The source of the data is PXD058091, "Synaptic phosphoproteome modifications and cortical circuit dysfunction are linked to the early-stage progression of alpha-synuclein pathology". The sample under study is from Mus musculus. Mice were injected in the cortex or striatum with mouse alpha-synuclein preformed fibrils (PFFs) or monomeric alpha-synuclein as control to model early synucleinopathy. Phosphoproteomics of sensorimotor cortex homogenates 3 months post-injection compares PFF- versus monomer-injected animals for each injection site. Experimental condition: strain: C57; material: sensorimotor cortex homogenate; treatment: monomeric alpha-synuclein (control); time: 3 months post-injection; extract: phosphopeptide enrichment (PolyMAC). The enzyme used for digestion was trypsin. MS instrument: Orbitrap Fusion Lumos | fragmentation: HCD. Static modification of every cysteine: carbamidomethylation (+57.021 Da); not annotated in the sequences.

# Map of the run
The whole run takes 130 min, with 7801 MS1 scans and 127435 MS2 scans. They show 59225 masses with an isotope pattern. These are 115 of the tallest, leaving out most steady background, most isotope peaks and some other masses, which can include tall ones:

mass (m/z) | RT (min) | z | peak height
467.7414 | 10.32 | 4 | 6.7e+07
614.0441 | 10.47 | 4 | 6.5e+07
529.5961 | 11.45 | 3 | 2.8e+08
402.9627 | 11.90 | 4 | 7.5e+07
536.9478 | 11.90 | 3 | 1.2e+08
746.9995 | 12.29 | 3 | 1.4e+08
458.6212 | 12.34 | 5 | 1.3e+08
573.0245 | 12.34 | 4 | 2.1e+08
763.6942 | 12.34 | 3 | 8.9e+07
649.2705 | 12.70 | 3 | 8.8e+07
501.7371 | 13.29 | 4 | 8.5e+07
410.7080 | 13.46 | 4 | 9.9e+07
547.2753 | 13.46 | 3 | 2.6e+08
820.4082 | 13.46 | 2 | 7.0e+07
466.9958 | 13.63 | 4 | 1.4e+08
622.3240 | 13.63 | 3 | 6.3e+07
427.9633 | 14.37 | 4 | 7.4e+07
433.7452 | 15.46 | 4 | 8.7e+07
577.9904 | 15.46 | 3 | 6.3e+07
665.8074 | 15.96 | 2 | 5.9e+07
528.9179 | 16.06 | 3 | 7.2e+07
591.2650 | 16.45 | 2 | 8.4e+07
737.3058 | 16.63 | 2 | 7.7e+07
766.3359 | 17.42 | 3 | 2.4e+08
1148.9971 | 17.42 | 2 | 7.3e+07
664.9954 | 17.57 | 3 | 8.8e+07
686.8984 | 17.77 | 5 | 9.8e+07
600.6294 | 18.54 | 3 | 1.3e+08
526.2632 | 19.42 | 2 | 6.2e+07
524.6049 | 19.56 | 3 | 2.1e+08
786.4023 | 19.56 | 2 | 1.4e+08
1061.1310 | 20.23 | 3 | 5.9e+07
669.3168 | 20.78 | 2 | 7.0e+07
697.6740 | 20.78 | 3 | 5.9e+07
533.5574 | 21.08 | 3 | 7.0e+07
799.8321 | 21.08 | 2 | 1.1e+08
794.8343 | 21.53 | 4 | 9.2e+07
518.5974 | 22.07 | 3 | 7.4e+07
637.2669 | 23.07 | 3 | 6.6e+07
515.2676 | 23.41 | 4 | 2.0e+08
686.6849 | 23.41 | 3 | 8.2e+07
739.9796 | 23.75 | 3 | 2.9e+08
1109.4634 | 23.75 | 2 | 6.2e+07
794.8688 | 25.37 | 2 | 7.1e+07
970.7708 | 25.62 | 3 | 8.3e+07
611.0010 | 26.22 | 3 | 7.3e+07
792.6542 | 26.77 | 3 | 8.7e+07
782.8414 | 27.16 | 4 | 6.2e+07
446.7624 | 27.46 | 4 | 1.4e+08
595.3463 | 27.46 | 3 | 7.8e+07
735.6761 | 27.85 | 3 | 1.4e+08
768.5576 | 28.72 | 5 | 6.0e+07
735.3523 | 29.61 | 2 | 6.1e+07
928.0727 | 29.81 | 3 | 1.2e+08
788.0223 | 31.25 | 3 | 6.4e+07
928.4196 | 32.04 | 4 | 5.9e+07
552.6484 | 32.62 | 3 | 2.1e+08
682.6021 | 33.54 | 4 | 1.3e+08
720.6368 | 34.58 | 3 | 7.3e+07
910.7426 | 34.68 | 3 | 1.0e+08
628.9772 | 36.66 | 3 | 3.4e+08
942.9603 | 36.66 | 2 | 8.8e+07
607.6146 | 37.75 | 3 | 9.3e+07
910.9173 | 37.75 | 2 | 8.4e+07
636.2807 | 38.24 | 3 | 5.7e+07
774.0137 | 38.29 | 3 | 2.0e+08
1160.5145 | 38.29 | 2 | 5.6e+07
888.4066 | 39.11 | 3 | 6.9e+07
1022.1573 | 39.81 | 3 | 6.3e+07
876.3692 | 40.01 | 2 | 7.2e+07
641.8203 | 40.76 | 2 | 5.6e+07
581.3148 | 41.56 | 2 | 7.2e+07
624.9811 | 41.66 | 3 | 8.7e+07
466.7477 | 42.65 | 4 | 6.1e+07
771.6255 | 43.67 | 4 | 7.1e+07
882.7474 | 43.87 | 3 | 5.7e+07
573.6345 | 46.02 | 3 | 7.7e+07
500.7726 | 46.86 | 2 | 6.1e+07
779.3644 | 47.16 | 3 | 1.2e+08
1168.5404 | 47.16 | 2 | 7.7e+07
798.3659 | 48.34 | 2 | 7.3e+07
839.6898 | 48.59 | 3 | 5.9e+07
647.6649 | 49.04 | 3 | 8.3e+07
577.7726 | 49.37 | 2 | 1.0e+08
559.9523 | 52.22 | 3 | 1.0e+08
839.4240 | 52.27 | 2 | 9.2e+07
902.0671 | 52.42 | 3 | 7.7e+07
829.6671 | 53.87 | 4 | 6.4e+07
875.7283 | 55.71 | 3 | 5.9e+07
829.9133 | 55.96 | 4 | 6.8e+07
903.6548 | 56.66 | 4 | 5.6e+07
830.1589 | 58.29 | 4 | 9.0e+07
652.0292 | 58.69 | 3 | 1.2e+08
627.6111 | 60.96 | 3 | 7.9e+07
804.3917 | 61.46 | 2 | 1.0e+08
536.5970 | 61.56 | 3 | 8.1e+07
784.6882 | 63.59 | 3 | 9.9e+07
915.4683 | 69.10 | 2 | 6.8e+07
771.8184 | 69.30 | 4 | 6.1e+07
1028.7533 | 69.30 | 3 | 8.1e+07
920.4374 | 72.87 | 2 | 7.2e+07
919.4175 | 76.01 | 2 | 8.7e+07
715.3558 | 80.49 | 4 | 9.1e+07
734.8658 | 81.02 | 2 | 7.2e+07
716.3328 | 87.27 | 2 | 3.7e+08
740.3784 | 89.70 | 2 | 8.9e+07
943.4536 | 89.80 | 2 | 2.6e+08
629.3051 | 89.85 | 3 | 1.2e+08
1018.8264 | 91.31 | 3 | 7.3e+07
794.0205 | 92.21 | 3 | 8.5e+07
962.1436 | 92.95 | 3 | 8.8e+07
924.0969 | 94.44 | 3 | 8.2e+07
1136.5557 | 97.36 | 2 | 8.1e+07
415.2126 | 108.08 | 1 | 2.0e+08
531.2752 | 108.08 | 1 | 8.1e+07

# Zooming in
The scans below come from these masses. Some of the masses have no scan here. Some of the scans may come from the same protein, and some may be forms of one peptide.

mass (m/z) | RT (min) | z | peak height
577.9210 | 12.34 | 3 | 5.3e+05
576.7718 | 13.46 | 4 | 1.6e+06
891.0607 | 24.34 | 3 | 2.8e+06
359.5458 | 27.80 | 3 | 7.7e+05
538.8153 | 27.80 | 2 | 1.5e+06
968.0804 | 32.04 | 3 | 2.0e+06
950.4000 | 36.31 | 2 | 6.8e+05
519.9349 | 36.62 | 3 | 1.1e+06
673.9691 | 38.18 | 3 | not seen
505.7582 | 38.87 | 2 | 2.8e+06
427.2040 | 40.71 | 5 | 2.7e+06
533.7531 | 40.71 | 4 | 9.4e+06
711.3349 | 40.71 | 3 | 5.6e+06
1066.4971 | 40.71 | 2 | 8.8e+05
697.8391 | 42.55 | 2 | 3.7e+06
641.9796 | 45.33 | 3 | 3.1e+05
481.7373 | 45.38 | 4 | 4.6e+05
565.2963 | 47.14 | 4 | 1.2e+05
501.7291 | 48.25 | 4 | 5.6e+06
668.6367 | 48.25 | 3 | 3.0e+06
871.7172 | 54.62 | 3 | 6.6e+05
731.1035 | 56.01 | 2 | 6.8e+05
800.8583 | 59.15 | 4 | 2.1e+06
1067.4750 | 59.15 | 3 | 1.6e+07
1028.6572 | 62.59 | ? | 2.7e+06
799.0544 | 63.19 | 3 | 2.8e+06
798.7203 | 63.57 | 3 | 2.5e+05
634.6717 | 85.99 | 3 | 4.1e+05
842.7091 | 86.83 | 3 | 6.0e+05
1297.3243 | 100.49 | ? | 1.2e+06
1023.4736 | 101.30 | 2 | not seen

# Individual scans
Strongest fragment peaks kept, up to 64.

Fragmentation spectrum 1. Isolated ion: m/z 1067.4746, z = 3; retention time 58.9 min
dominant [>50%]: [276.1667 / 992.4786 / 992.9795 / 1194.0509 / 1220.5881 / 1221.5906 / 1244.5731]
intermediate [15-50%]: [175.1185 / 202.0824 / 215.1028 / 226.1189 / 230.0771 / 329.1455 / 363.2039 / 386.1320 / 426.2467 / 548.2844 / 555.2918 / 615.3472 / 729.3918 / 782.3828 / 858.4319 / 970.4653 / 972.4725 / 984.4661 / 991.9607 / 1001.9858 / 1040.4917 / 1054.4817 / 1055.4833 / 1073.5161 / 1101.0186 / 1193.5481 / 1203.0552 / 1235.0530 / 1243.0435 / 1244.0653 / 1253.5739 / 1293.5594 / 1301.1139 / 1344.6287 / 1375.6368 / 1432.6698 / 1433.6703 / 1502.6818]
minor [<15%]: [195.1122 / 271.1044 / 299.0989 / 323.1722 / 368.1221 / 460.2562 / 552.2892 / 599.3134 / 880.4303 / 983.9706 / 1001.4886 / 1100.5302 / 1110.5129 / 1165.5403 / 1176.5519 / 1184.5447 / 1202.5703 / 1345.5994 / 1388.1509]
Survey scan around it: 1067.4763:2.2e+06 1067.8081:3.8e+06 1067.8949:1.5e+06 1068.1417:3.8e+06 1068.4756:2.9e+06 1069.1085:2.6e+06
Proposed peptides:
#1 VDNSSLTGESEPQTRS[+79.9663]PDFTNENPLETR (favoured)
#2 VDNSSLTGES[+79.9663]EPQTRSPDFTNENPLETR (outside chance)
#3 VDNSSLTGESEPQT[+79.9663]RSPDFTNENPLETR (outside chance)
Same sequence; the site is what is uncertain.
Source protein: Sodium/potassium-transporting ATPase subunit alpha-1 (Atp1a1, Q8VDN2)
Assignments (top candidate): 175.1185 y1, 276.1667 y2, 615.3472 y5, 729.3918 y6, 858.4319 y7, 972.4725 y8, 1073.5161 y9, 1220.5881 y10, 1432.6698 y12, 215.1028 b2, 329.1455 b3, 1202.5703 y10-H2O, 992.4786 y17-H3PO4++, 1100.5302 y19-H3PO4++, 1193.5481 y21-H3PO4++, 1244.0653 y22-H3PO4++, 992.9795 y17-H3PO4++ iso1, 1221.5906 y10 iso1, 1433.6703 y12 iso1

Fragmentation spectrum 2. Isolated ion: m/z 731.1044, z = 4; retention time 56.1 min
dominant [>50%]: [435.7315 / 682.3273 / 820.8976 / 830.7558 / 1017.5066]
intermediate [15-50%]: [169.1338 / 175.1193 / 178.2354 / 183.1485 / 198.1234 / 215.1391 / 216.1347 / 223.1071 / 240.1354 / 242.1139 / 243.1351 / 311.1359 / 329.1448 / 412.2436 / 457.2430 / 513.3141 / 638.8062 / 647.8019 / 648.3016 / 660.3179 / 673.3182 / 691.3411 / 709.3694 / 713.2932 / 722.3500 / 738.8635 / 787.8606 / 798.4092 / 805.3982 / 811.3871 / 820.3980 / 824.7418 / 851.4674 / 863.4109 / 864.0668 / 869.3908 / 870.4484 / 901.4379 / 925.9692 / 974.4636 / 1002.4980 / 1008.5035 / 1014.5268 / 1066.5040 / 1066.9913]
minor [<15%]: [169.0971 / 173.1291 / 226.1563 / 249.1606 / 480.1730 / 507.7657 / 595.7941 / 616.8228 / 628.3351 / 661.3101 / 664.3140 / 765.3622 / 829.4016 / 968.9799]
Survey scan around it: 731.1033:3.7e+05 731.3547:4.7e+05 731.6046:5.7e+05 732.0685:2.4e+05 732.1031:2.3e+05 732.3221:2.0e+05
Proposed peptides:
#1 GLYPGSSKPSPIYISSYSS[+79.9663]PAREQNR (outside chance)
#2 GLYPGSSKPSPIYISS[+79.9663]YSSPAREQNR (outside chance)
#3 GLYPGSSKPSPIYISSYS[+79.9663]SPAREQNR (outside chance)
#4 GLYPGSSKPSPIYIS[+79.9663]SYSSPAREQNR (outside chance)
Same sequence; the site is what is uncertain.
Source protein: Plakophilin-4 (Pkp4, Q68FH0)
Assignments (top candidate): 175.1193 y1, 870.4484 y7, 435.7315 y7++, 787.8606 y13++, 869.3908 y14++, 974.4636 y16++, 1066.5040 y18++, 863.4109 y23+++, 638.8062 y11-H3PO4++, 682.3273 y12-H3PO4++, 738.8635 y13-H3PO4++, 820.3980 y14-H3PO4++, 968.9799 y17-H3PO4++, 1017.5066 y18-H3PO4++, 242.1139 internal PGS, 329.1448 internal PGSS, 457.2430 internal PGSSK, 820.8976 y14-H3PO4++ iso1

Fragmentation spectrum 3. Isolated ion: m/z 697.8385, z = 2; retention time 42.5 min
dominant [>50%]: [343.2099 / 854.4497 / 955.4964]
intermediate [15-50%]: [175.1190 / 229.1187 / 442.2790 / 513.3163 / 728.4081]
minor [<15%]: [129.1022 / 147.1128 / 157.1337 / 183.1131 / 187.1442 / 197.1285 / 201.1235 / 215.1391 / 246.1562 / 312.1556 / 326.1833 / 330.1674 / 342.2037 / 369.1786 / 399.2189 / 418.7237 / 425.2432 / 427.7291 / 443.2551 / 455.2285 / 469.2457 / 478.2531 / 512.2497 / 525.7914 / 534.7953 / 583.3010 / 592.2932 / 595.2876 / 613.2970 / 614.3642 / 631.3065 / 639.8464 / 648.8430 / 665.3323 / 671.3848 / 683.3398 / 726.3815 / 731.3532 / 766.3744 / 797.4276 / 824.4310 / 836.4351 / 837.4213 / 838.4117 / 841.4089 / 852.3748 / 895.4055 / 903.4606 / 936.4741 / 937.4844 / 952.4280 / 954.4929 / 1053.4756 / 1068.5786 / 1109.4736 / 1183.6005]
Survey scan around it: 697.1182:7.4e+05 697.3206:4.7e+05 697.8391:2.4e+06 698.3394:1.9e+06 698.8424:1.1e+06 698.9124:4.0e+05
Proposed peptides:
#1 LDLTGS[+79.9663]GGTAVPAR (secure)
Source protein: Heat shock 70 kDa protein 12A (Hspa12a, Q8K0U4)
Assignments: 175.1190 y1, 246.1562 y2, 343.2099 y3, 442.2790 y4, 513.3163 y5, 614.3642 y6, 671.3848 y7, 728.4081 y8, 895.4055 y9, 952.4280 y10, 1053.4756 y11, 229.1187 b2, 342.2037 b3, 443.2551 b4, 326.1833 y3-NH3, 797.4276 y9-H3PO4, 399.2189 y9-H3PO4++, 854.4497 y10-H3PO4, 427.7291 y10-H3PO4++, 955.4964 y11-H3PO4, 478.2531 y11-H3PO4++, 1068.5786 y12-H3PO4, 534.7953 y12-H3PO4++, 1183.6005 y13-H3PO4, 425.2432 b4-H2O, 683.3398 b8-H3PO4, 954.4929 b11-H3PO4, 201.1235 a2, 187.1442 internal LT-CO, 197.1285 internal VP, 215.1391 internal LT, 312.1556 internal DLT-H2O, 330.1674 internal DLT

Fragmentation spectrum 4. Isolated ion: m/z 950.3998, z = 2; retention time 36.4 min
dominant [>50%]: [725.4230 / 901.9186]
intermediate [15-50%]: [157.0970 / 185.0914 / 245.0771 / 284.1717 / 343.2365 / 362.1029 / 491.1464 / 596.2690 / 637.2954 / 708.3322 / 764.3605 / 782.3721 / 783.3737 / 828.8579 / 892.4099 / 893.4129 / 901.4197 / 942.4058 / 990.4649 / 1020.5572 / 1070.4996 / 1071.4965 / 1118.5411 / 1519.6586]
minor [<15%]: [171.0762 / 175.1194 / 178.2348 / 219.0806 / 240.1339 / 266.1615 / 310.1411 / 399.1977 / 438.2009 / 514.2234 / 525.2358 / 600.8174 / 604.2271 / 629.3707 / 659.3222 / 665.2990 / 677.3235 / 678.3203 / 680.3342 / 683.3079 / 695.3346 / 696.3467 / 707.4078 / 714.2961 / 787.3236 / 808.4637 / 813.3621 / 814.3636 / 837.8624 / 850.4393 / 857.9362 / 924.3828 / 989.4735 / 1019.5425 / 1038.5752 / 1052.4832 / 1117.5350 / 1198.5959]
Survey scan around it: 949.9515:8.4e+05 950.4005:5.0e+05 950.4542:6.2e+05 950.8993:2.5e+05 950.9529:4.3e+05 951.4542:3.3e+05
Proposed peptides:
#1 DMDELKKEVS[+79.9663]MDDHK (secure)
Source protein: Sodium/potassium-transporting ATPase subunit alpha-1 (Atp1a1, Q8VDN2)
Assignments: 284.1717 y2, 399.1977 y3, 514.2234 y4, 362.1029 b3, 491.1464 b4, 604.2271 b5, 989.4735 b8, 266.1615 y2-H2O, 714.2961 y6-H3PO4, 813.3621 y7-H3PO4, 942.4058 y8-H3PO4, 1198.5959 y10-H3PO4, 1070.4996 b9-H2O, 1071.4965 b9-NH3, 219.0806 a2, 901.4197 precursor-H3PO4++

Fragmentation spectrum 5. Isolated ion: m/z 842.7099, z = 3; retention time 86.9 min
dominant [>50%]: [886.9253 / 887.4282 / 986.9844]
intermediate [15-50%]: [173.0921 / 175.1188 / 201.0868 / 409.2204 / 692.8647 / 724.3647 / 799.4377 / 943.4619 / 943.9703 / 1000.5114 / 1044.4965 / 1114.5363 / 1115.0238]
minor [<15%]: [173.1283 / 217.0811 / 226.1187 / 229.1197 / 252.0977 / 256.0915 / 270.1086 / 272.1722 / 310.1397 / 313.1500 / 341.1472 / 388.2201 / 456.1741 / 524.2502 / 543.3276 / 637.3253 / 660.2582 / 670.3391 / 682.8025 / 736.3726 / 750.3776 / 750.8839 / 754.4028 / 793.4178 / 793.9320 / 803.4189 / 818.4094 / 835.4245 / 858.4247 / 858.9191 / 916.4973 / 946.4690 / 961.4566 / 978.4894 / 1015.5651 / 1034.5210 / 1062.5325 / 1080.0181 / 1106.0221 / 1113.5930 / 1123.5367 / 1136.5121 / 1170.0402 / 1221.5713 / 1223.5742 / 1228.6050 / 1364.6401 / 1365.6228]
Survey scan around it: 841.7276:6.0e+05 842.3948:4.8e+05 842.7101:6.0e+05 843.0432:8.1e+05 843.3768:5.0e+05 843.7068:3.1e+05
Proposed peptides:
#1 AES[+79.9663]ADSLGSEDRDLLYSIDAYR (secure)
Source protein: Anillin (Anln, Q8K298)
Assignments: 175.1188 y1, 409.2204 y3, 524.2502 y4, 637.3253 y5, 724.3647 y6, 887.4282 y7, 1000.5114 y8, 1113.5930 y9, 1228.6050 y10, 692.8647 y11++, 750.3776 y12++, 858.4247 y14++, 886.9253 y15++, 943.4619 y16++, 986.9844 y17++, 1044.4965 y18++, 1080.0181 y19++, 201.0868 b2, 1114.5363 y20-H3PO4++, 270.1086 b3-H3PO4, 341.1472 b4-H3PO4, 456.1741 b5-H3PO4, 173.0921 a2, 217.0811 internal SE, 229.1197 internal DL, 750.8839 y12++ iso1, 858.9191 y14++ iso1, 943.9703 y16++ iso1

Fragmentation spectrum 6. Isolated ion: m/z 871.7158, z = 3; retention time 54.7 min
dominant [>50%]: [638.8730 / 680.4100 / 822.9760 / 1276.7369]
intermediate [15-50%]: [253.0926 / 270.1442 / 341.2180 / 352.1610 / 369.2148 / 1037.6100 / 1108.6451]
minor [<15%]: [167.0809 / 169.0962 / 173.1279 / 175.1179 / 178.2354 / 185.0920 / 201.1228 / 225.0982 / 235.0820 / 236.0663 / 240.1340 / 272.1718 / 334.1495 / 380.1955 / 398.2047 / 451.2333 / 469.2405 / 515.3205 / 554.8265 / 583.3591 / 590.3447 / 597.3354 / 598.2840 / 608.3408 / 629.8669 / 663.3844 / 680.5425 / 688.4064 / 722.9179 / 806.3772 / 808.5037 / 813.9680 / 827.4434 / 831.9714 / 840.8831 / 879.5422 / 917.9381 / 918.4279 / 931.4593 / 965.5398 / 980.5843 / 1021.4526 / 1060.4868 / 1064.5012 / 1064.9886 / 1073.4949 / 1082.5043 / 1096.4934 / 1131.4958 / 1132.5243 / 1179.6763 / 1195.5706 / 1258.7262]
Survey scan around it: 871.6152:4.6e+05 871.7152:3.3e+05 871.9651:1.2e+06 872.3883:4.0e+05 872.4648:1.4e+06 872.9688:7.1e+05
Proposed peptides:
#1 DHVPSTPTS[+79.9663]PFGDSMESSTELRR (favoured)
Source protein: Microtubule cross-linking factor 1 (Mtcl1, Q3UHU5), if the peptide is right
Assignments: 175.1179 y1, 1195.5706 y10, 598.2840 y10++, 806.3772 y14++, 1131.4958 y20++, 253.0926 b2, 352.1610 b3, 840.8831 y15-H3PO4++, 1082.5043 y20-H3PO4++, 235.0820 b2-H2O, 334.1495 b3-H2O, 225.0982 a2

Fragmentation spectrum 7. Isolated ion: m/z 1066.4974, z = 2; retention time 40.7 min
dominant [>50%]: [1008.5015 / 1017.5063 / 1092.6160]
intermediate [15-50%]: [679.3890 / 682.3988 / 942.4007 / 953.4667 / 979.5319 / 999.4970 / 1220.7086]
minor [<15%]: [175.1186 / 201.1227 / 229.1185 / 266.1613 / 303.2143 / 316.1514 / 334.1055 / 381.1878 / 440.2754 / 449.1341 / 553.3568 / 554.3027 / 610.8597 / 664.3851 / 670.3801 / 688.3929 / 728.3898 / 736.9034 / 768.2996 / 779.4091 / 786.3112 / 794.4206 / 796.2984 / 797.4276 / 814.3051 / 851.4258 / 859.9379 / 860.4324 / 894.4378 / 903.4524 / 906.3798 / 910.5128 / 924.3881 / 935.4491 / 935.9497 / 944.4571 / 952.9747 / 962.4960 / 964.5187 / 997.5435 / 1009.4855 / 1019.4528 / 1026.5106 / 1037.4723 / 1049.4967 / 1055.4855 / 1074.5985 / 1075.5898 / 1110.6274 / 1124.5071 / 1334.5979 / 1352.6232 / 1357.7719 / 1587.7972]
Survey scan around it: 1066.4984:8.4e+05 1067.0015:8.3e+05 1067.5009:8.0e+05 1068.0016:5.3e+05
Proposed peptides:
#1 EVSMDDHKLS[+79.9663]LDELHRK (secure)
Source protein: Sodium/potassium-transporting ATPase subunit alpha-1 (Atp1a1, Q8VDN2)
Assignments: 303.2143 y2, 440.2754 y3, 553.3568 y4, 682.3988 y5, 797.4276 y6, 910.5128 y7, 229.1185 b2, 316.1514 b3, 814.3051 b7, 942.4007 b8, 1055.4855 b9, 664.3851 y5-H2O, 979.5319 y8-H3PO4, 1092.6160 y9-H3PO4, 1220.7086 y10-H3PO4, 610.8597 y10-H3PO4++, 1357.7719 y11-H3PO4, 679.3890 y11-H3PO4++, 736.9034 y12-H3PO4++, 794.4206 y13-H3PO4++, 859.9379 y14-H3PO4++, 903.4524 y15-H3PO4++, 796.2984 b7-H2O, 924.3881 b8-H2O, 1037.4723 b9-H2O, 1124.5071 b10-H3PO4, 1352.6232 b12-H3PO4, 944.4571 b16-H3PO4++, 201.1227 a2, 786.3112 a7, 1017.5063 precursor-H3PO4++, 266.1613 internal HK, 334.1055 internal SMD, 381.1878 internal DHK, 449.1341 internal SMDD, 860.4324 y14-H3PO4++ iso1

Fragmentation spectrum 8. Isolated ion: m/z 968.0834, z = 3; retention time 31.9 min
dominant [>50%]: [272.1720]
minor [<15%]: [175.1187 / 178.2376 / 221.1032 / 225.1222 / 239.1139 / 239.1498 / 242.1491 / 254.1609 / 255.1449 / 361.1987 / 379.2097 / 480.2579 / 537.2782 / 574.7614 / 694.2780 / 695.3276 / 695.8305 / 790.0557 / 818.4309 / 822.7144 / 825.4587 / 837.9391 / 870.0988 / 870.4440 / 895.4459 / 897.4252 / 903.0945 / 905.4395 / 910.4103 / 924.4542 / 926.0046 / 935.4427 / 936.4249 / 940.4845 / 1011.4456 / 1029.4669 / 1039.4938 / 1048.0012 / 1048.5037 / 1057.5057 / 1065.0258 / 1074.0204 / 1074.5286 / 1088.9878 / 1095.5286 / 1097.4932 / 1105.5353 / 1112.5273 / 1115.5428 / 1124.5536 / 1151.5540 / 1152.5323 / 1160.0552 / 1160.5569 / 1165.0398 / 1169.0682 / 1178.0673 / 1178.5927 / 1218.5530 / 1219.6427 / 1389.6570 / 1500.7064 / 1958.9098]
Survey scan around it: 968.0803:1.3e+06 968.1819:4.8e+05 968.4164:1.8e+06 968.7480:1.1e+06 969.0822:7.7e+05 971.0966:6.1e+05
Proposed peptides:
#1 LQHTGPADDGATRS[+79.9663]PS[+79.9663]IDS[+79.9663]IQKDPR (outside chance)
Source protein: Plakophilin-4 (Pkp4, Q68FH0), if the peptide is right
Assignments: 175.1187 y1, 272.1720 y2, 1151.5540 y9, 242.1491 b2, 379.2097 b3, 480.2579 b4, 537.2782 b5, 254.1609 y2-H2O, 255.1449 y2-NH3, 825.4587 y7-H3PO4, 940.4845 y8-H3PO4, 225.1222 b2-NH3, 361.1987 b3-H2O, 1389.6570 b14-H3PO4, 695.3276 b14-H3PO4++, 221.1032 internal HT-H2O, 239.1139 internal HT, 695.8305 b14-H3PO4++ iso1

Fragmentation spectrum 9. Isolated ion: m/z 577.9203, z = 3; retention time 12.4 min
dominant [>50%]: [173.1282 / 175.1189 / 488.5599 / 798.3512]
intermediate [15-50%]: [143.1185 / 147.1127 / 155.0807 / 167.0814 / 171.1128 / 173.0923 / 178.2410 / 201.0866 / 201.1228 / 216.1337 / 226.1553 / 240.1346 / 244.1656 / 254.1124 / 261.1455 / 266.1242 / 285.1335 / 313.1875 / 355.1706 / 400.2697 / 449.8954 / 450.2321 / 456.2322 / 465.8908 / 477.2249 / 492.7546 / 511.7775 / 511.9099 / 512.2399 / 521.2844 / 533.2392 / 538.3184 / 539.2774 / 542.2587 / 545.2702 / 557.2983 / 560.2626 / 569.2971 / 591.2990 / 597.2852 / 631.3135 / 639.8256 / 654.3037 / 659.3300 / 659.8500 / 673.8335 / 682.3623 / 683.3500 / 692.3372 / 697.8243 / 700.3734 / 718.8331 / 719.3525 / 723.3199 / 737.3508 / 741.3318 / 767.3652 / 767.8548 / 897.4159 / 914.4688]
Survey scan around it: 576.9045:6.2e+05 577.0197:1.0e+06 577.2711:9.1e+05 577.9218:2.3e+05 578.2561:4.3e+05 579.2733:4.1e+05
Proposed peptides:
#1 VAS[+79.9663]PSQGQVGSSS[+79.9663]PKR (probable)
#2 VAS[+79.9663]PSQGQVGSS[+79.9663]SPKR (outside chance)
Same sequence; the site is what is uncertain.
Source protein: Plakophilin-4 (Pkp4, Q68FH0)
Assignments (top candidate): 175.1189 y1, 400.2697 y3, 654.3037 y5, 741.3318 y6, 798.3512 y7, 897.4159 y8, 697.8243 y13++, 171.1128 b2, 723.3199 y6-H2O, 700.3734 y7-H3PO4, 533.2392 y10-NH3++, 767.8548 y15-H3PO4++, 240.1346 b3-H3PO4, 737.3508 b8-H3PO4, 143.1185 a2, 545.2702 precursor-H3PO4+++

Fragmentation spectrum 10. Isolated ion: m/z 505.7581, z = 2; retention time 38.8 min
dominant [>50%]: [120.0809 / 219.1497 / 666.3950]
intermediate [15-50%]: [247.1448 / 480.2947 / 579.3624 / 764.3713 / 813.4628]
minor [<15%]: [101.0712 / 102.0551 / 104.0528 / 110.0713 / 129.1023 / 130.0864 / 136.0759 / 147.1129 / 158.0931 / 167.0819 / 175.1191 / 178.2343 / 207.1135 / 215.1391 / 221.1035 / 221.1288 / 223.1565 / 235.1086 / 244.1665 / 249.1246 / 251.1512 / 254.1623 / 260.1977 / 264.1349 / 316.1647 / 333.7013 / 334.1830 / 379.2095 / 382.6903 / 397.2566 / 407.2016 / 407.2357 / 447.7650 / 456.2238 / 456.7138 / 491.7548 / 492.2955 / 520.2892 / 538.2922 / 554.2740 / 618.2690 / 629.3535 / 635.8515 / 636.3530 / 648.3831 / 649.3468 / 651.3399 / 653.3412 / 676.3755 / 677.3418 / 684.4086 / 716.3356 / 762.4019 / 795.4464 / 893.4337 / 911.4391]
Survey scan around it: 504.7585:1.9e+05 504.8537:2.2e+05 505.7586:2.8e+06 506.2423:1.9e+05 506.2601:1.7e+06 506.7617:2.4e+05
Proposed peptides:
#1 VFSVT[+79.9663]HIK (secure)
Source protein: Synaptic vesicle glycoprotein 2A (Sv2a, Q9JIS5)
Assignments: 147.1129 y1, 260.1977 y2, 397.2566 y3, 677.3418 y5, 764.3713 y6, 382.6903 y6++, 911.4391 y7, 456.2238 y7++, 247.1448 b2, 129.1023 y1-H2O, 130.0864 y1-NH3, 480.2947 y4-H3PO4, 579.3624 y5-H3PO4, 666.3950 y6-H3PO4, 333.7013 y6-H3PO4++, 813.4628 y7-H3PO4, 893.4337 y7-H2O, 407.2357 y7-H3PO4++, 316.1647 b3-H2O, 653.3412 b6-H3PO4, 219.1497 a2, 207.1135 internal FS-CO, 223.1565 internal HI-CO, 235.1086 internal FS, 251.1512 internal HI, 110.0713 H immonium, 120.0809 F immonium

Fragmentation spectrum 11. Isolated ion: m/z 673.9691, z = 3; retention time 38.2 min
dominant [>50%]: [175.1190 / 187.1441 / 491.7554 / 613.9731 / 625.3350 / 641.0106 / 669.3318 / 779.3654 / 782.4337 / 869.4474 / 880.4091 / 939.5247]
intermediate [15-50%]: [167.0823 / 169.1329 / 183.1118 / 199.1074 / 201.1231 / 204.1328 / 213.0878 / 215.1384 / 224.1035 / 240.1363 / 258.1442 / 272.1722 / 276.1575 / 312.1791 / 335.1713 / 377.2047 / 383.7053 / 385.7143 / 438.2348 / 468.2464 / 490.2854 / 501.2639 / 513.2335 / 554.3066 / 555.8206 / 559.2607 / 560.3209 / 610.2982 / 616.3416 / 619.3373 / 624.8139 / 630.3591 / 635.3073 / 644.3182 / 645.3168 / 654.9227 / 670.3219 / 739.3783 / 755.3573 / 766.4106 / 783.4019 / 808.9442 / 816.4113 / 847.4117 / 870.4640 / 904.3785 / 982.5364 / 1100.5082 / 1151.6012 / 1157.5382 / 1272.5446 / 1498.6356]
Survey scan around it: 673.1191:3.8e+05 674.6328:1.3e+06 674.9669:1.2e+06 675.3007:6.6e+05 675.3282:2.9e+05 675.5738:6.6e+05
Proposed peptides:
#1 EVS[+79.9663]M[+15.9949]DDHKLSLDELHR (secure)
Source protein: Sodium/potassium-transporting ATPase subunit alpha-1 (Atp1a1, Q8VDN2)
Assignments: 175.1190 y1, 312.1791 y2, 554.3066 y4, 669.3318 y5, 335.1713 y5++, 869.4474 y7, 982.5364 y8, 555.8206 y9++, 739.3783 y12++, 847.4117 y14-H3PO4++, 201.1231 a2

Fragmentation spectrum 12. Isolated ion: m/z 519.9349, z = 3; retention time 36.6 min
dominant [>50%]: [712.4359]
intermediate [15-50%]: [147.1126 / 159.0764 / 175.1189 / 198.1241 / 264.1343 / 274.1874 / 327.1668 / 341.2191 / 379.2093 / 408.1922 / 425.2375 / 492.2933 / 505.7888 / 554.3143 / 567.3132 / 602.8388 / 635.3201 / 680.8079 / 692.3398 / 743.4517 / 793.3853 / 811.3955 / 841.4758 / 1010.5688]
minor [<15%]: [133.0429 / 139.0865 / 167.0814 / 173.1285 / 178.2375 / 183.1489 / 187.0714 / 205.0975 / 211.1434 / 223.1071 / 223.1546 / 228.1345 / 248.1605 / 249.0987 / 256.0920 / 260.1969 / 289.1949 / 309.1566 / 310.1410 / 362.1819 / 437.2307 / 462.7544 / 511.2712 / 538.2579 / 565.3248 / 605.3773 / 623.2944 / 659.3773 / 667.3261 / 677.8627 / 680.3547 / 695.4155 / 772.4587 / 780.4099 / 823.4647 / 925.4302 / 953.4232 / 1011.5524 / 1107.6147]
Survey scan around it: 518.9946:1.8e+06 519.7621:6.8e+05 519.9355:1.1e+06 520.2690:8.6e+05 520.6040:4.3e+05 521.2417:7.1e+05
Proposed peptides:
#1 IQHILCTGNLCTK (secure)
Source protein: Vacuolar protein sorting-associated protein 29 (Vps29, Q9QZ88)
Assignments: 147.1126 y1, 248.1605 y2, 408.1922 y3, 635.3201 y5, 692.3398 y6, 793.3853 y7, 953.4232 y8, 379.2093 b3, 492.2933 b4, 605.3773 b5, 309.1566 y5-H2O++, 362.1819 b3-NH3, 133.0429 C(cam) immonium

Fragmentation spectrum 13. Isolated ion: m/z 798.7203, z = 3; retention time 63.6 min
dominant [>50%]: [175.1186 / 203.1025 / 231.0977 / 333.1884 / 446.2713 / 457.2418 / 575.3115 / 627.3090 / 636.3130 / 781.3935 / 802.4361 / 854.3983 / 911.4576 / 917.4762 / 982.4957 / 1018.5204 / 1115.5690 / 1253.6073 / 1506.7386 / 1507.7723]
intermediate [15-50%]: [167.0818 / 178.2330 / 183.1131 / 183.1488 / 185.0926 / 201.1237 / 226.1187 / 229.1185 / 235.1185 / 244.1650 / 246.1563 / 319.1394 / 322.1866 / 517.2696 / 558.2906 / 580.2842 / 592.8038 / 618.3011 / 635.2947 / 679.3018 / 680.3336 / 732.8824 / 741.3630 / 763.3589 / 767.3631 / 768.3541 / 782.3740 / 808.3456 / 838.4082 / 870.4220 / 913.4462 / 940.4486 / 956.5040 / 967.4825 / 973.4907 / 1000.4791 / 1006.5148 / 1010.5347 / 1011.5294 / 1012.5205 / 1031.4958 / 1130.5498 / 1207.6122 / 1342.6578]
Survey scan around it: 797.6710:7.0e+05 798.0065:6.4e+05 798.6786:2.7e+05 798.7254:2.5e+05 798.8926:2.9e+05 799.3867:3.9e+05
Proposed peptides:
#1 GLYPGSSKPS[+79.9663]PIYISSYSSPAR (favoured)
#2 GLYPGS[+79.9663]SKPSPIYISSYSSPAR (outside chance)
#3 GLYPGSS[+79.9663]KPSPIYISSYSSPAR (outside chance)
Same sequence; the site is what is uncertain.
Source protein: Plakophilin-4 (Pkp4, Q68FH0)
Assignments (top candidate): 175.1186 y1, 246.1563 y2, 517.2696 y5, 680.3336 y6, 767.3631 y7, 854.3983 y8, 967.4825 y9, 1130.5498 y10, 1506.7386 y14-H3PO4, 870.4220 b9-NH3

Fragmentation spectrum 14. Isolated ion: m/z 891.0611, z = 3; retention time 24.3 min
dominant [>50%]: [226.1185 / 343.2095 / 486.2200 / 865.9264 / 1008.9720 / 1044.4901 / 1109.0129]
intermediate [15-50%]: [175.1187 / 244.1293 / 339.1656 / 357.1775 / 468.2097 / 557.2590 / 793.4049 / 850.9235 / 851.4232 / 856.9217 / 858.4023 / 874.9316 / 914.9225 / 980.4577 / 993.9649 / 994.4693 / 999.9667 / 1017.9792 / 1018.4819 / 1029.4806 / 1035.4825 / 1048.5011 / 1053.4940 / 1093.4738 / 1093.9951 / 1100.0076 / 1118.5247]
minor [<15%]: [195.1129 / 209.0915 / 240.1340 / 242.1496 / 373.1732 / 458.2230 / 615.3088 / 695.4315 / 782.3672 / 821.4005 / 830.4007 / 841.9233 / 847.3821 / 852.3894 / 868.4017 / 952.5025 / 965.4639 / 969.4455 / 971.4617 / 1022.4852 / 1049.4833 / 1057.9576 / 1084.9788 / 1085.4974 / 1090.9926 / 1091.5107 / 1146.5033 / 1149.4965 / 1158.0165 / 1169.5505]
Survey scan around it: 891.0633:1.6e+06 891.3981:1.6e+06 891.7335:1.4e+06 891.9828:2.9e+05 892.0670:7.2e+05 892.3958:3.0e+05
Proposed peptides:
#1 [+42.0106]-ADKEAGGGDAGPRETAPTSTYSS[+79.9663]PAR (uncertain)
#2 [+42.0106]-ADKEAGGGDAGPRETAPTSTYS[+79.9663]SPAR (outside chance)
#3 [+42.0106]-ADKEAGGGDAGPRETAPTS[+79.9663]TYSSPAR (outside chance)
#4 [+42.0106]-ADKEAGGGDAGPRETAPTST[+79.9663]YSSPAR (outside chance)
Same sequence; the site is what is uncertain.
Source protein: Heat shock 70 kDa protein 12A (Hspa12a, Q8K0U4), if the peptide is right
Assignments (top candidate): 175.1187 y1, 343.2095 y3, 1146.5033 y10, 914.9225 y17++, 1057.9576 y21++, 1093.4738 y22++, 1158.0165 y23++, 357.1775 b3, 486.2200 b4, 557.2590 b5, 1048.5011 y10-H3PO4, 830.4007 y16-H3PO4++, 865.9264 y17-H3PO4++, 980.4577 y20-H3PO4++, 1008.9720 y21-H3PO4++, 1044.4901 y22-H3PO4++, 1084.9788 y22-NH3++, 1109.0129 y23-H3PO4++, 1149.4965 y23-NH3++, 339.1656 b3-H2O, 468.2097 b4-H2O, 458.2230 a4, 858.4023 precursor-H3PO4+++, 226.1185 internal AGP, 244.1293 internal DK, 373.1732 internal DKE

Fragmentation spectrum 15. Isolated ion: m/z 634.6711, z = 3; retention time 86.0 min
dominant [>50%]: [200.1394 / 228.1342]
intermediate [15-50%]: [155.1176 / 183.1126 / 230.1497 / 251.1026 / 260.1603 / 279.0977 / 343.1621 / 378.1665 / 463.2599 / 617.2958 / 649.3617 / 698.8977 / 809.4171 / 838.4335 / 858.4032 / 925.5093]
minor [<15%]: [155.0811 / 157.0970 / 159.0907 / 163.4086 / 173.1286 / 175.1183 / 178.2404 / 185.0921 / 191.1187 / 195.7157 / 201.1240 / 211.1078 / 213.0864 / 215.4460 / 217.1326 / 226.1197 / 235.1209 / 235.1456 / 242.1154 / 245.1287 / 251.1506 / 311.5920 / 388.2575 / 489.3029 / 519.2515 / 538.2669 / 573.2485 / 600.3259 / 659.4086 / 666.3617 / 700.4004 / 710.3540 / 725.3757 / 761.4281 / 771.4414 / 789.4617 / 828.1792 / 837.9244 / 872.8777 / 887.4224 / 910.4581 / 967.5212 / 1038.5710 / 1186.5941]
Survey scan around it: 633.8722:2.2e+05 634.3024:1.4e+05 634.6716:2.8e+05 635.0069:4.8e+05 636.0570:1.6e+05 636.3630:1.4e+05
Proposed peptides:
#1 NLDYVATSIHEAVTKIQ (secure)
Source protein: Aspartate aminotransferase, cytoplasmic (Got1, P05201)
Assignments: 260.1603 y2, 388.2575 y3, 489.3029 y4, 659.4086 y6, 925.5093 y8, 463.2599 y8++, 649.3617 y12++, 698.8977 y13++, 837.9244 y15++, 228.1342 b2, 343.1621 b3, 211.1078 b2-NH3, 200.1394 a2, 378.1665 internal DYV, 838.4335 y15++ iso1

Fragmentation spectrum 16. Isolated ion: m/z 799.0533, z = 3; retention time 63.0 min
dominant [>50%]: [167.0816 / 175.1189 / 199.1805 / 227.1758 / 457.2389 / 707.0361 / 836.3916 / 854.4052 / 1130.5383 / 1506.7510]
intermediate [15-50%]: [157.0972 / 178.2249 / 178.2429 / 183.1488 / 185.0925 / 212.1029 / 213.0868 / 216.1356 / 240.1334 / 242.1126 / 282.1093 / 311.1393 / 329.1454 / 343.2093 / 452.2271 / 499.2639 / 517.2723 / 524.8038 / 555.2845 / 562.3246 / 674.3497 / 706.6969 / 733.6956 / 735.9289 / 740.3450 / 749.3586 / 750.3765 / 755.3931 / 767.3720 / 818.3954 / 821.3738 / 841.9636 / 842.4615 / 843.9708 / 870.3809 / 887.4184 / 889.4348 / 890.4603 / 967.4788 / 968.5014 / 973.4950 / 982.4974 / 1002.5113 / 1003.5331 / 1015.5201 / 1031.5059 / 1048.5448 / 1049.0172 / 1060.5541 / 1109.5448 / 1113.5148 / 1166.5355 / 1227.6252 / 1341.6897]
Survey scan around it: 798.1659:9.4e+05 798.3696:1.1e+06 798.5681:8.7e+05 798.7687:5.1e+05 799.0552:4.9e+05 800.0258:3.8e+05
Proposed peptides:
#1 GLYPGSSKPS[+79.9663]PIYISSYSSPAR as its M+1 isotope (favoured)
#2 GLYPGSS[+79.9663]KPSPIYISSYSSPAR as its M+1 isotope (outside chance)
#3 GLYPGS[+79.9663]SKPSPIYISSYSSPAR as its M+1 isotope (outside chance)
Same sequence; the site is what is uncertain.
Source protein: Plakophilin-4 (Pkp4, Q68FH0)
Assignments (top candidate): 175.1189 y1, 343.2093 y3, 517.2723 y5, 767.3720 y7, 854.4052 y8, 967.4788 y9, 1130.5383 y10, 499.2639 y5-H2O, 749.3586 y7-H2O, 836.3916 y8-H2O, 1113.5148 y10-NH3, 1506.7510 y14-H3PO4, 890.4603 b17-H3PO4++, 242.1126 internal PGS, 329.1454 internal PGSS, 457.2389 internal PGSSK

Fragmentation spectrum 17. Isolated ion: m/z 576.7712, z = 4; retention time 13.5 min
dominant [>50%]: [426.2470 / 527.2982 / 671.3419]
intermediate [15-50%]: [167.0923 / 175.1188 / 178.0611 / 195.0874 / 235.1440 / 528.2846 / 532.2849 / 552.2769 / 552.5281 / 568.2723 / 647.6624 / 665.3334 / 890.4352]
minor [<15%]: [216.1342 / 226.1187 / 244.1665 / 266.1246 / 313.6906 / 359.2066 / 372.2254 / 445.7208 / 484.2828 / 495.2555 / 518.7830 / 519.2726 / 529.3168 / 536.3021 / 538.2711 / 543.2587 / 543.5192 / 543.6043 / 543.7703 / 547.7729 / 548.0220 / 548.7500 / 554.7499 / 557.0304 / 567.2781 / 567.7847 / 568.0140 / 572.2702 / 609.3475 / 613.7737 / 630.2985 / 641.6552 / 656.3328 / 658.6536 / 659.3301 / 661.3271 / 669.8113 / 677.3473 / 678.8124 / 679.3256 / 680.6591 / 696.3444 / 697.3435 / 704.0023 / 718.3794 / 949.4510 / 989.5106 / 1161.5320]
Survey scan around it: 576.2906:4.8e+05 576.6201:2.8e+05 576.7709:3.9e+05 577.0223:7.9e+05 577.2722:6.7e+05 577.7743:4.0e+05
Proposed peptides:
#1 GHAGGQRPEPSS[+79.9663]PDGPAPPTRR (favoured)
#2 GHAGGQRPEPS[+79.9663]SPDGPAPPTRR (outside chance)
Same sequence; the site is what is uncertain.
Source protein: GTP-binding protein REM 2 (Rem2, Q8VEL9)
Assignments (top candidate): 175.1188 y1, 529.3168 y4, 313.6906 y5++, 426.2470 y8++, 532.2849 y10++, 704.0023 y20+++, 195.0874 b2, 266.1246 b3, 890.4352 b9, 445.7208 b9++, 609.3475 y5-NH3, 167.0923 a2, 552.2769 precursor-H3PO4++++, 572.2702 precursor-H2O++++, 226.1187 internal GPA, 552.5281 precursor-H3PO4++++ iso1

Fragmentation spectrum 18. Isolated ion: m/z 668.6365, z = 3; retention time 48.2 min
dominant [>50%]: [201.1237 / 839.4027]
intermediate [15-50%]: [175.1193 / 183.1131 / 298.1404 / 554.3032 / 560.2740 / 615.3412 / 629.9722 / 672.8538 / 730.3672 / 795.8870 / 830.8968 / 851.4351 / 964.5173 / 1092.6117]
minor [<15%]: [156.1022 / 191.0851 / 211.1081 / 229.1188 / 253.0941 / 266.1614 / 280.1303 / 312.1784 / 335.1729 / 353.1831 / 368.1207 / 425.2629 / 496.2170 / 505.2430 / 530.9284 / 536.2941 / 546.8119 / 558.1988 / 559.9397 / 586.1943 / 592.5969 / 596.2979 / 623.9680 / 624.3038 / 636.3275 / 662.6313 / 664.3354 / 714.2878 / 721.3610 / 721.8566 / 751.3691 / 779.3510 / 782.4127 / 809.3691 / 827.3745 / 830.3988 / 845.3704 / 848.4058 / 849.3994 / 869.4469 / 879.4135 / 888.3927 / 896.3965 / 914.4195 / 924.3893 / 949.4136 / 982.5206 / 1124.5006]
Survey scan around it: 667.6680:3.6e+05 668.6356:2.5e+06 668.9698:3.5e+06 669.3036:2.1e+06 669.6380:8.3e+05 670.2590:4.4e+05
Compared with scan 11, this peptide measures about 16.00 Da lighter. The peaks in common include scan 11's y1, y2, y4 and y5++.
Proposed peptides:
#1 EVSMDDHKLS[+79.9663]LDELHR (secure)
Source protein: Sodium/potassium-transporting ATPase subunit alpha-1 (Atp1a1, Q8VDN2)
Assignments: 175.1193 y1, 312.1784 y2, 425.2629 y3, 554.3032 y4, 335.1729 y5++, 782.4127 y6, 949.4136 y7, 664.3354 y10++, 721.8566 y11++, 779.3510 y12++, 888.3927 y14++, 592.5969 y14+++, 229.1188 b2, 536.2941 y4-H2O, 851.4351 y7-H3PO4, 964.5173 y8-H3PO4, 1092.6117 y9-H3PO4, 546.8119 y9-H3PO4++, 615.3412 y10-H3PO4++, 672.8538 y11-H3PO4++, 730.3672 y12-H3PO4++, 795.8870 y13-H3PO4++, 839.4027 y14-H3PO4++, 211.1081 b2-H2O, 298.1404 b3-H2O, 924.3893 b8-H2O, 1124.5006 b10-H3PO4, 201.1237 a2, 662.6313 precursor-H2O+++, 253.0941 internal DH, 266.1614 internal HK, 368.1207 internal DDH, 496.2170 internal DDHK

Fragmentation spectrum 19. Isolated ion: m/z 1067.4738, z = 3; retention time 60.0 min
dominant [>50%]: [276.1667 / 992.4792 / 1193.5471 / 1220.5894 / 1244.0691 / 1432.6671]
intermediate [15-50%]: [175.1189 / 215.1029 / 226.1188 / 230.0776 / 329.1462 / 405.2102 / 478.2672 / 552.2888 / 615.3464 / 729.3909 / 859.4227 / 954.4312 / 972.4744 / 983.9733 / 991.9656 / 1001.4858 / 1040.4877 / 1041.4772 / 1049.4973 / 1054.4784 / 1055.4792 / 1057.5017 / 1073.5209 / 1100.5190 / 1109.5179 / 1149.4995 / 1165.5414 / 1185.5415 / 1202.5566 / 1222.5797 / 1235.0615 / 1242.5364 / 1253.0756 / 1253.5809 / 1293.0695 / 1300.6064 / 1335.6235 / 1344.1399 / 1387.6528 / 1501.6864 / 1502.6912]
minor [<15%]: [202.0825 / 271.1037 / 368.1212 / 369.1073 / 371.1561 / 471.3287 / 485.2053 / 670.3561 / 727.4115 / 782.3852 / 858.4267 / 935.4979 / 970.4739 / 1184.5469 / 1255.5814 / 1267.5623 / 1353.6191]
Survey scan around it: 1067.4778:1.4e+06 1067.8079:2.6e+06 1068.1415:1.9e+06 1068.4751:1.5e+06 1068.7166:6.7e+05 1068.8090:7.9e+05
Proposed peptides:
#1 VDNSSLTGESEPQTRS[+79.9663]PDFTNENPLETR (probable)
#2 VDNSSLTGESEPQT[+79.9663]RSPDFTNENPLETR (outside chance)
Same sequence; the site is what is uncertain.
Source protein: Sodium/potassium-transporting ATPase subunit alpha-1 (Atp1a1, Q8VDN2)
Assignments (top candidate): 175.1189 y1, 276.1667 y2, 405.2102 y3, 615.3464 y5, 729.3909 y6, 858.4267 y7, 972.4744 y8, 1073.5209 y9, 1220.5894 y10, 1335.6235 y11, 1432.6671 y12, 1041.4772 y17++, 1149.4995 y19++, 1242.5364 y21++, 1293.0695 y22++, 215.1029 b2, 329.1462 b3, 1501.6864 y13-H3PO4, 992.4792 y17-H3PO4++, 1100.5190 y19-H3PO4++, 1193.5471 y21-H3PO4++, 1244.0691 y22-H3PO4++, 1300.6064 y23-H3PO4++, 1344.1399 y24-H3PO4++, 1387.6528 y25-H3PO4++, 485.2053 b5-H2O, 202.0825 internal NS, 226.1188 internal PQ, 230.0776 internal DN, 1502.6912 y13-H3PO4 iso1

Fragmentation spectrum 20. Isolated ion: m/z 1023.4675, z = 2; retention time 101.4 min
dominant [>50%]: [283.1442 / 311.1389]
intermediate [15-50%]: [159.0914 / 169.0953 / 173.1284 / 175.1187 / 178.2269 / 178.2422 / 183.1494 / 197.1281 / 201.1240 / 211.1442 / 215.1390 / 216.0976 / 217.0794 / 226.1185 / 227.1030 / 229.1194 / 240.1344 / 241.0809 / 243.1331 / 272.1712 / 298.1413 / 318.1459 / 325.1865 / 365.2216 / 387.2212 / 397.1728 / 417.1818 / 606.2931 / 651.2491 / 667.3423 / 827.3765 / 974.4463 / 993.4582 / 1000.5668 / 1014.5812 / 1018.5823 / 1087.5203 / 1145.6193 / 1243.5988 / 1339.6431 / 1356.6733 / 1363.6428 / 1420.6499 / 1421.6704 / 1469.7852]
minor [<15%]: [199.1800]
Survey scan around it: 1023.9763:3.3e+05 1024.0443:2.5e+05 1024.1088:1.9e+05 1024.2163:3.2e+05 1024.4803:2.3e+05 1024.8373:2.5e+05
Proposed peptides:
#1 YFVSEGFELFCAQSFSK (probable)
Source protein: Aspartate aminotransferase, cytoplasmic (Got1, P05201)
Assignments: 667.3423 y6, 827.3765 y7, 974.4463 y8, 1087.5203 y9, 1363.6428 y11, 1420.6499 y12, 311.1389 b2, 283.1442 a2

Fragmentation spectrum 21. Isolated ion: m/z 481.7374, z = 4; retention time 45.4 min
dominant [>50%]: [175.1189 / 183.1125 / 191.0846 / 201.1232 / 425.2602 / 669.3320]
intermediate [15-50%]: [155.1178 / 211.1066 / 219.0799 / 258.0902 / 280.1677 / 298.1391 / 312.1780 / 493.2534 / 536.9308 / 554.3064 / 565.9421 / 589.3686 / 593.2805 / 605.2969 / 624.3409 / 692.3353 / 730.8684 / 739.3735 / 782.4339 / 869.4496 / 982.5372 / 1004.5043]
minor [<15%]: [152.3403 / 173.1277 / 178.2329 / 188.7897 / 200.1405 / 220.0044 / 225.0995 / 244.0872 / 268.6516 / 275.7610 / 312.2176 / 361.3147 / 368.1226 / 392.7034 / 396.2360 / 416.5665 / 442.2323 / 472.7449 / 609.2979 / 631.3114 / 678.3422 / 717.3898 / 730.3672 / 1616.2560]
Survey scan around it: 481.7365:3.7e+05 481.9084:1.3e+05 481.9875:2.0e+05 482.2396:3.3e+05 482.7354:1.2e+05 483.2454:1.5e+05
Compared with scan 18, the neutral mass is about 79.97 Da lighter. The peaks in common include scan 18's y1, y2, y3 and y4. Moved by the same mass, divided by the ion's charge: that scan's y7 to 869.4496, y10++ to 624.3409, y12++ to 739.3735, y14+++ to 565.9421.
Proposed peptides:
#1 EVSMDDHKLSLDELHR (secure)
Source protein: Sodium/potassium-transporting ATPase subunit alpha-1 (Atp1a1, Q8VDN2)
Assignments: 175.1189 y1, 312.1780 y2, 425.2602 y3, 554.3064 y4, 669.3320 y5, 869.4496 y7, 982.5372 y8, 624.3409 y10++, 416.5665 y10+++, 739.3735 y12++, 493.2534 y12+++, 536.9308 y13+++, 565.9421 y14+++, 268.6516 y4-H2O++, 730.3672 y12-H2O++, 211.1066 b2-H2O, 298.1391 b3-H2O, 201.1232 a2, 191.0846 internal SM-CO, 219.0799 internal SM, 368.1226 internal DDH, 730.8684 y12-H2O++ iso1

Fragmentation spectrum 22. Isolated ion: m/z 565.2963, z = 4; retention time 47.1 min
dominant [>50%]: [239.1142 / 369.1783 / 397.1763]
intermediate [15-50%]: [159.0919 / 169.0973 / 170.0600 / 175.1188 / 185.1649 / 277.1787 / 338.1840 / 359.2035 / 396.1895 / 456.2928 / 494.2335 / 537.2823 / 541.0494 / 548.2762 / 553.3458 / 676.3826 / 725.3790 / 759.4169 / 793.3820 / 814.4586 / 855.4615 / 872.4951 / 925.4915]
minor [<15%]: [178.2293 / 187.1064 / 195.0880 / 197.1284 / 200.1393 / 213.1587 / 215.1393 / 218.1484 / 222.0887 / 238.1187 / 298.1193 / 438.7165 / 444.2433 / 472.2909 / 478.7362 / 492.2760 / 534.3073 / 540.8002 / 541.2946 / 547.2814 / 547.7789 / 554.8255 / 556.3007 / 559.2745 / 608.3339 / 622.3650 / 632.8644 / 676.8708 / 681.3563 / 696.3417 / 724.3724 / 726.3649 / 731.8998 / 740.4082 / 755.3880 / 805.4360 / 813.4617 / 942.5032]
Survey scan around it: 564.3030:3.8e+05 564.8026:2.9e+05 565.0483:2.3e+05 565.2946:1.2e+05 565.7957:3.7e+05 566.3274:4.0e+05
Proposed peptides:
#1 THVLTEQSGVHVLHS[+79.9663]PPAIR (probable)
Source protein: Microtubule cross-linking factor 1 (Mtcl1, Q3UHU5)
Assignments: 175.1188 y1, 456.2928 y4, 553.3458 y5, 277.1787 y5++, 725.3790 y13++, 239.1142 b2, 338.1840 b3, 681.3563 b6, 622.3650 y6-H3PO4, 554.8255 y10-H3PO4++, 632.8644 y12-H3PO4++, 676.3826 y13-H3PO4++, 740.4082 y14-H3PO4++, 855.4615 y16-H3PO4++, 534.3073 b5-H2O, 540.8002 precursor-H3PO4++++, 541.0494 precursor-H3PO4++++ iso1

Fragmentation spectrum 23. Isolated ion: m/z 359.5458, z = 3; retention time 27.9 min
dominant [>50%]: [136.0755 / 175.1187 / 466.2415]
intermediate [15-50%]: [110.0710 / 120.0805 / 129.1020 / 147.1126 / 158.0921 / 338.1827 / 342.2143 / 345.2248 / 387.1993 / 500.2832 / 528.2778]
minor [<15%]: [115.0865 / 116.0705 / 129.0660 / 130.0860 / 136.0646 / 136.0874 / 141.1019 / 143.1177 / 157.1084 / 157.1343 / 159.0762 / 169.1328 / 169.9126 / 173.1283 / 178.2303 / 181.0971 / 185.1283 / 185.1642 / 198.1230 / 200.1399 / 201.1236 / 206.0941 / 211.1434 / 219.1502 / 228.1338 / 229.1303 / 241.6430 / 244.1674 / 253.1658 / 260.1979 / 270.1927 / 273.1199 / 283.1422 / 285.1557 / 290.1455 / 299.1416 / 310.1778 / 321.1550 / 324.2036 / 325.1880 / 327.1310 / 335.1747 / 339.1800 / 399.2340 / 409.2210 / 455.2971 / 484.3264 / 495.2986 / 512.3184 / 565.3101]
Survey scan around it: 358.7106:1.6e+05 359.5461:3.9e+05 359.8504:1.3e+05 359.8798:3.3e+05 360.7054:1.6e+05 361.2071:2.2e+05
Proposed peptides:
#1 KVNLGVGAYR (secure)
Source protein: Aspartate aminotransferase, cytoplasmic (Got1, P05201)
Assignments: 175.1187 y1, 338.1827 y2, 409.2210 y3, 466.2415 y4, 565.3101 y5, 342.2143 b3, 455.2971 b4, 512.3184 b5, 157.1084 y1-H2O, 158.0921 y1-NH3, 321.1550 y2-NH3, 211.1434 b2-NH3, 324.2036 b3-H2O, 325.1880 b3-NH3, 219.1502 b4-H2O++, 495.2986 b5-NH3, 484.3264 a5, 129.0660 internal GA, 200.1399 internal NL-CO, 228.1338 internal NL, 285.1557 internal NLG, 136.0755 Y immonium

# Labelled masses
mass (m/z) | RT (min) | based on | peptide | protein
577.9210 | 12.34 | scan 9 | VAS[+79.9663]PSQGQVGSSS[+79.9663]PKR (site uncertain) | Pkp4
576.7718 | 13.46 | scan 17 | GHAGGQRPEPSS[+79.9663]PDGPAPPTRR (site uncertain) | Rem2
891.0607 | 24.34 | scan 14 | [+42.0106]-ADKEAGGGDAGPRETAPTSTYSS[+79.9663]PAR (only a guess) | Hspa12a, if the peptide is right
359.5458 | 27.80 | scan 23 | KVNLGVGAYR | Got1
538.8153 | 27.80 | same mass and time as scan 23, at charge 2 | KVNLGVGAYR | Got1
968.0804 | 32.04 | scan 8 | LQHTGPADDGATRS[+79.9663]PS[+79.9663]IDS[+79.9663]IQKDPR (only a guess) | Pkp4, if the peptide is right
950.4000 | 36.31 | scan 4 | DMDELKKEVS[+79.9663]MDDHK | Atp1a1
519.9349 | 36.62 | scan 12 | IQHILCTGNLCTK | Vps29
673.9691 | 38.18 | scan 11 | EVS[+79.9663]M[+15.9949]DDHKLSLDELHR | Atp1a1
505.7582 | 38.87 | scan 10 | VFSVT[+79.9663]HIK | Sv2a
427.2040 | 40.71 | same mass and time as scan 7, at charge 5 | EVSMDDHKLS[+79.9663]LDELHRK | Atp1a1
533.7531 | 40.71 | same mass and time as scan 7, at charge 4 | EVSMDDHKLS[+79.9663]LDELHRK | Atp1a1
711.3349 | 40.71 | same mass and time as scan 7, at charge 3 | EVSMDDHKLS[+79.9663]LDELHRK | Atp1a1
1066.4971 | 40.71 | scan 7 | EVSMDDHKLS[+79.9663]LDELHRK | Atp1a1
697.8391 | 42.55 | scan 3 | LDLTGS[+79.9663]GGTAVPAR | Hspa12a
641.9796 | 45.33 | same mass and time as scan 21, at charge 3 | EVSMDDHKLSLDELHR | Atp1a1
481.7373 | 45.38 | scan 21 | EVSMDDHKLSLDELHR | Atp1a1
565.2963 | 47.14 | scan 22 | THVLTEQSGVHVLHS[+79.9663]PPAIR | Mtcl1
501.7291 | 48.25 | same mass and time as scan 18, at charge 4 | EVSMDDHKLS[+79.9663]LDELHR | Atp1a1
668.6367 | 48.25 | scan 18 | EVSMDDHKLS[+79.9663]LDELHR | Atp1a1
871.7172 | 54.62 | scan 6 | DHVPSTPTS[+79.9663]PFGDSMESSTELRR (uncertain) | Mtcl1, if the peptide is right
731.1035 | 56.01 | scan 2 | GLYPGSSKPSPIYISSYSS[+79.9663]PAREQNR (site uncertain) | Pkp4
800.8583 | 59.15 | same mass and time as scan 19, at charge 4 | VDNSSLTGESEPQTRS[+79.9663]PDFTNENPLETR (site uncertain) | Atp1a1
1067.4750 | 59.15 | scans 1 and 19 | VDNSSLTGESEPQTRS[+79.9663]PDFTNENPLETR (site uncertain) | Atp1a1
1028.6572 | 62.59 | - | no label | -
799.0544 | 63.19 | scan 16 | GLYPGSSKPS[+79.9663]PIYISSYSSPAR as its M+1 isotope (site uncertain) | Pkp4
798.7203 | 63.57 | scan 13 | GLYPGSSKPS[+79.9663]PIYISSYSSPAR (site uncertain) | Pkp4
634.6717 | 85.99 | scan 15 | NLDYVATSIHEAVTKIQ | Got1
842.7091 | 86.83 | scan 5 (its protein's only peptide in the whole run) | AES[+79.9663]ADSLGSEDRDLLYSIDAYR | Anln (rests on one peptide)
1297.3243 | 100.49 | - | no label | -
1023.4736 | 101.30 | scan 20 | YFVSEGFELFCAQSFSK | Got1

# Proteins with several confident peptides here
- Scans 1, 4, 7, 11, 18, 19 and 21: 4 peptides of Sodium/potassium-transporting ATPase subunit alpha-1 (Atp1a1, Q8VDN2). These scans cover residues 31-54 and 213-240 of its 1023 residues.
- Scans 2, 9, 13 and 16: 3 peptides of Plakophilin-4 (Pkp4, Q68FH0). These scans cover residues 324-339 and 1081-1106 of its 1190 residues. Scan 8 may belong here too.
- Scans 15, 20 and 23: 3 peptides of Aspartate aminotransferase, cytoplasmic (Got1, P05201). These scans cover residues 33-42, 243-259 and 397-413 of its 413 residues.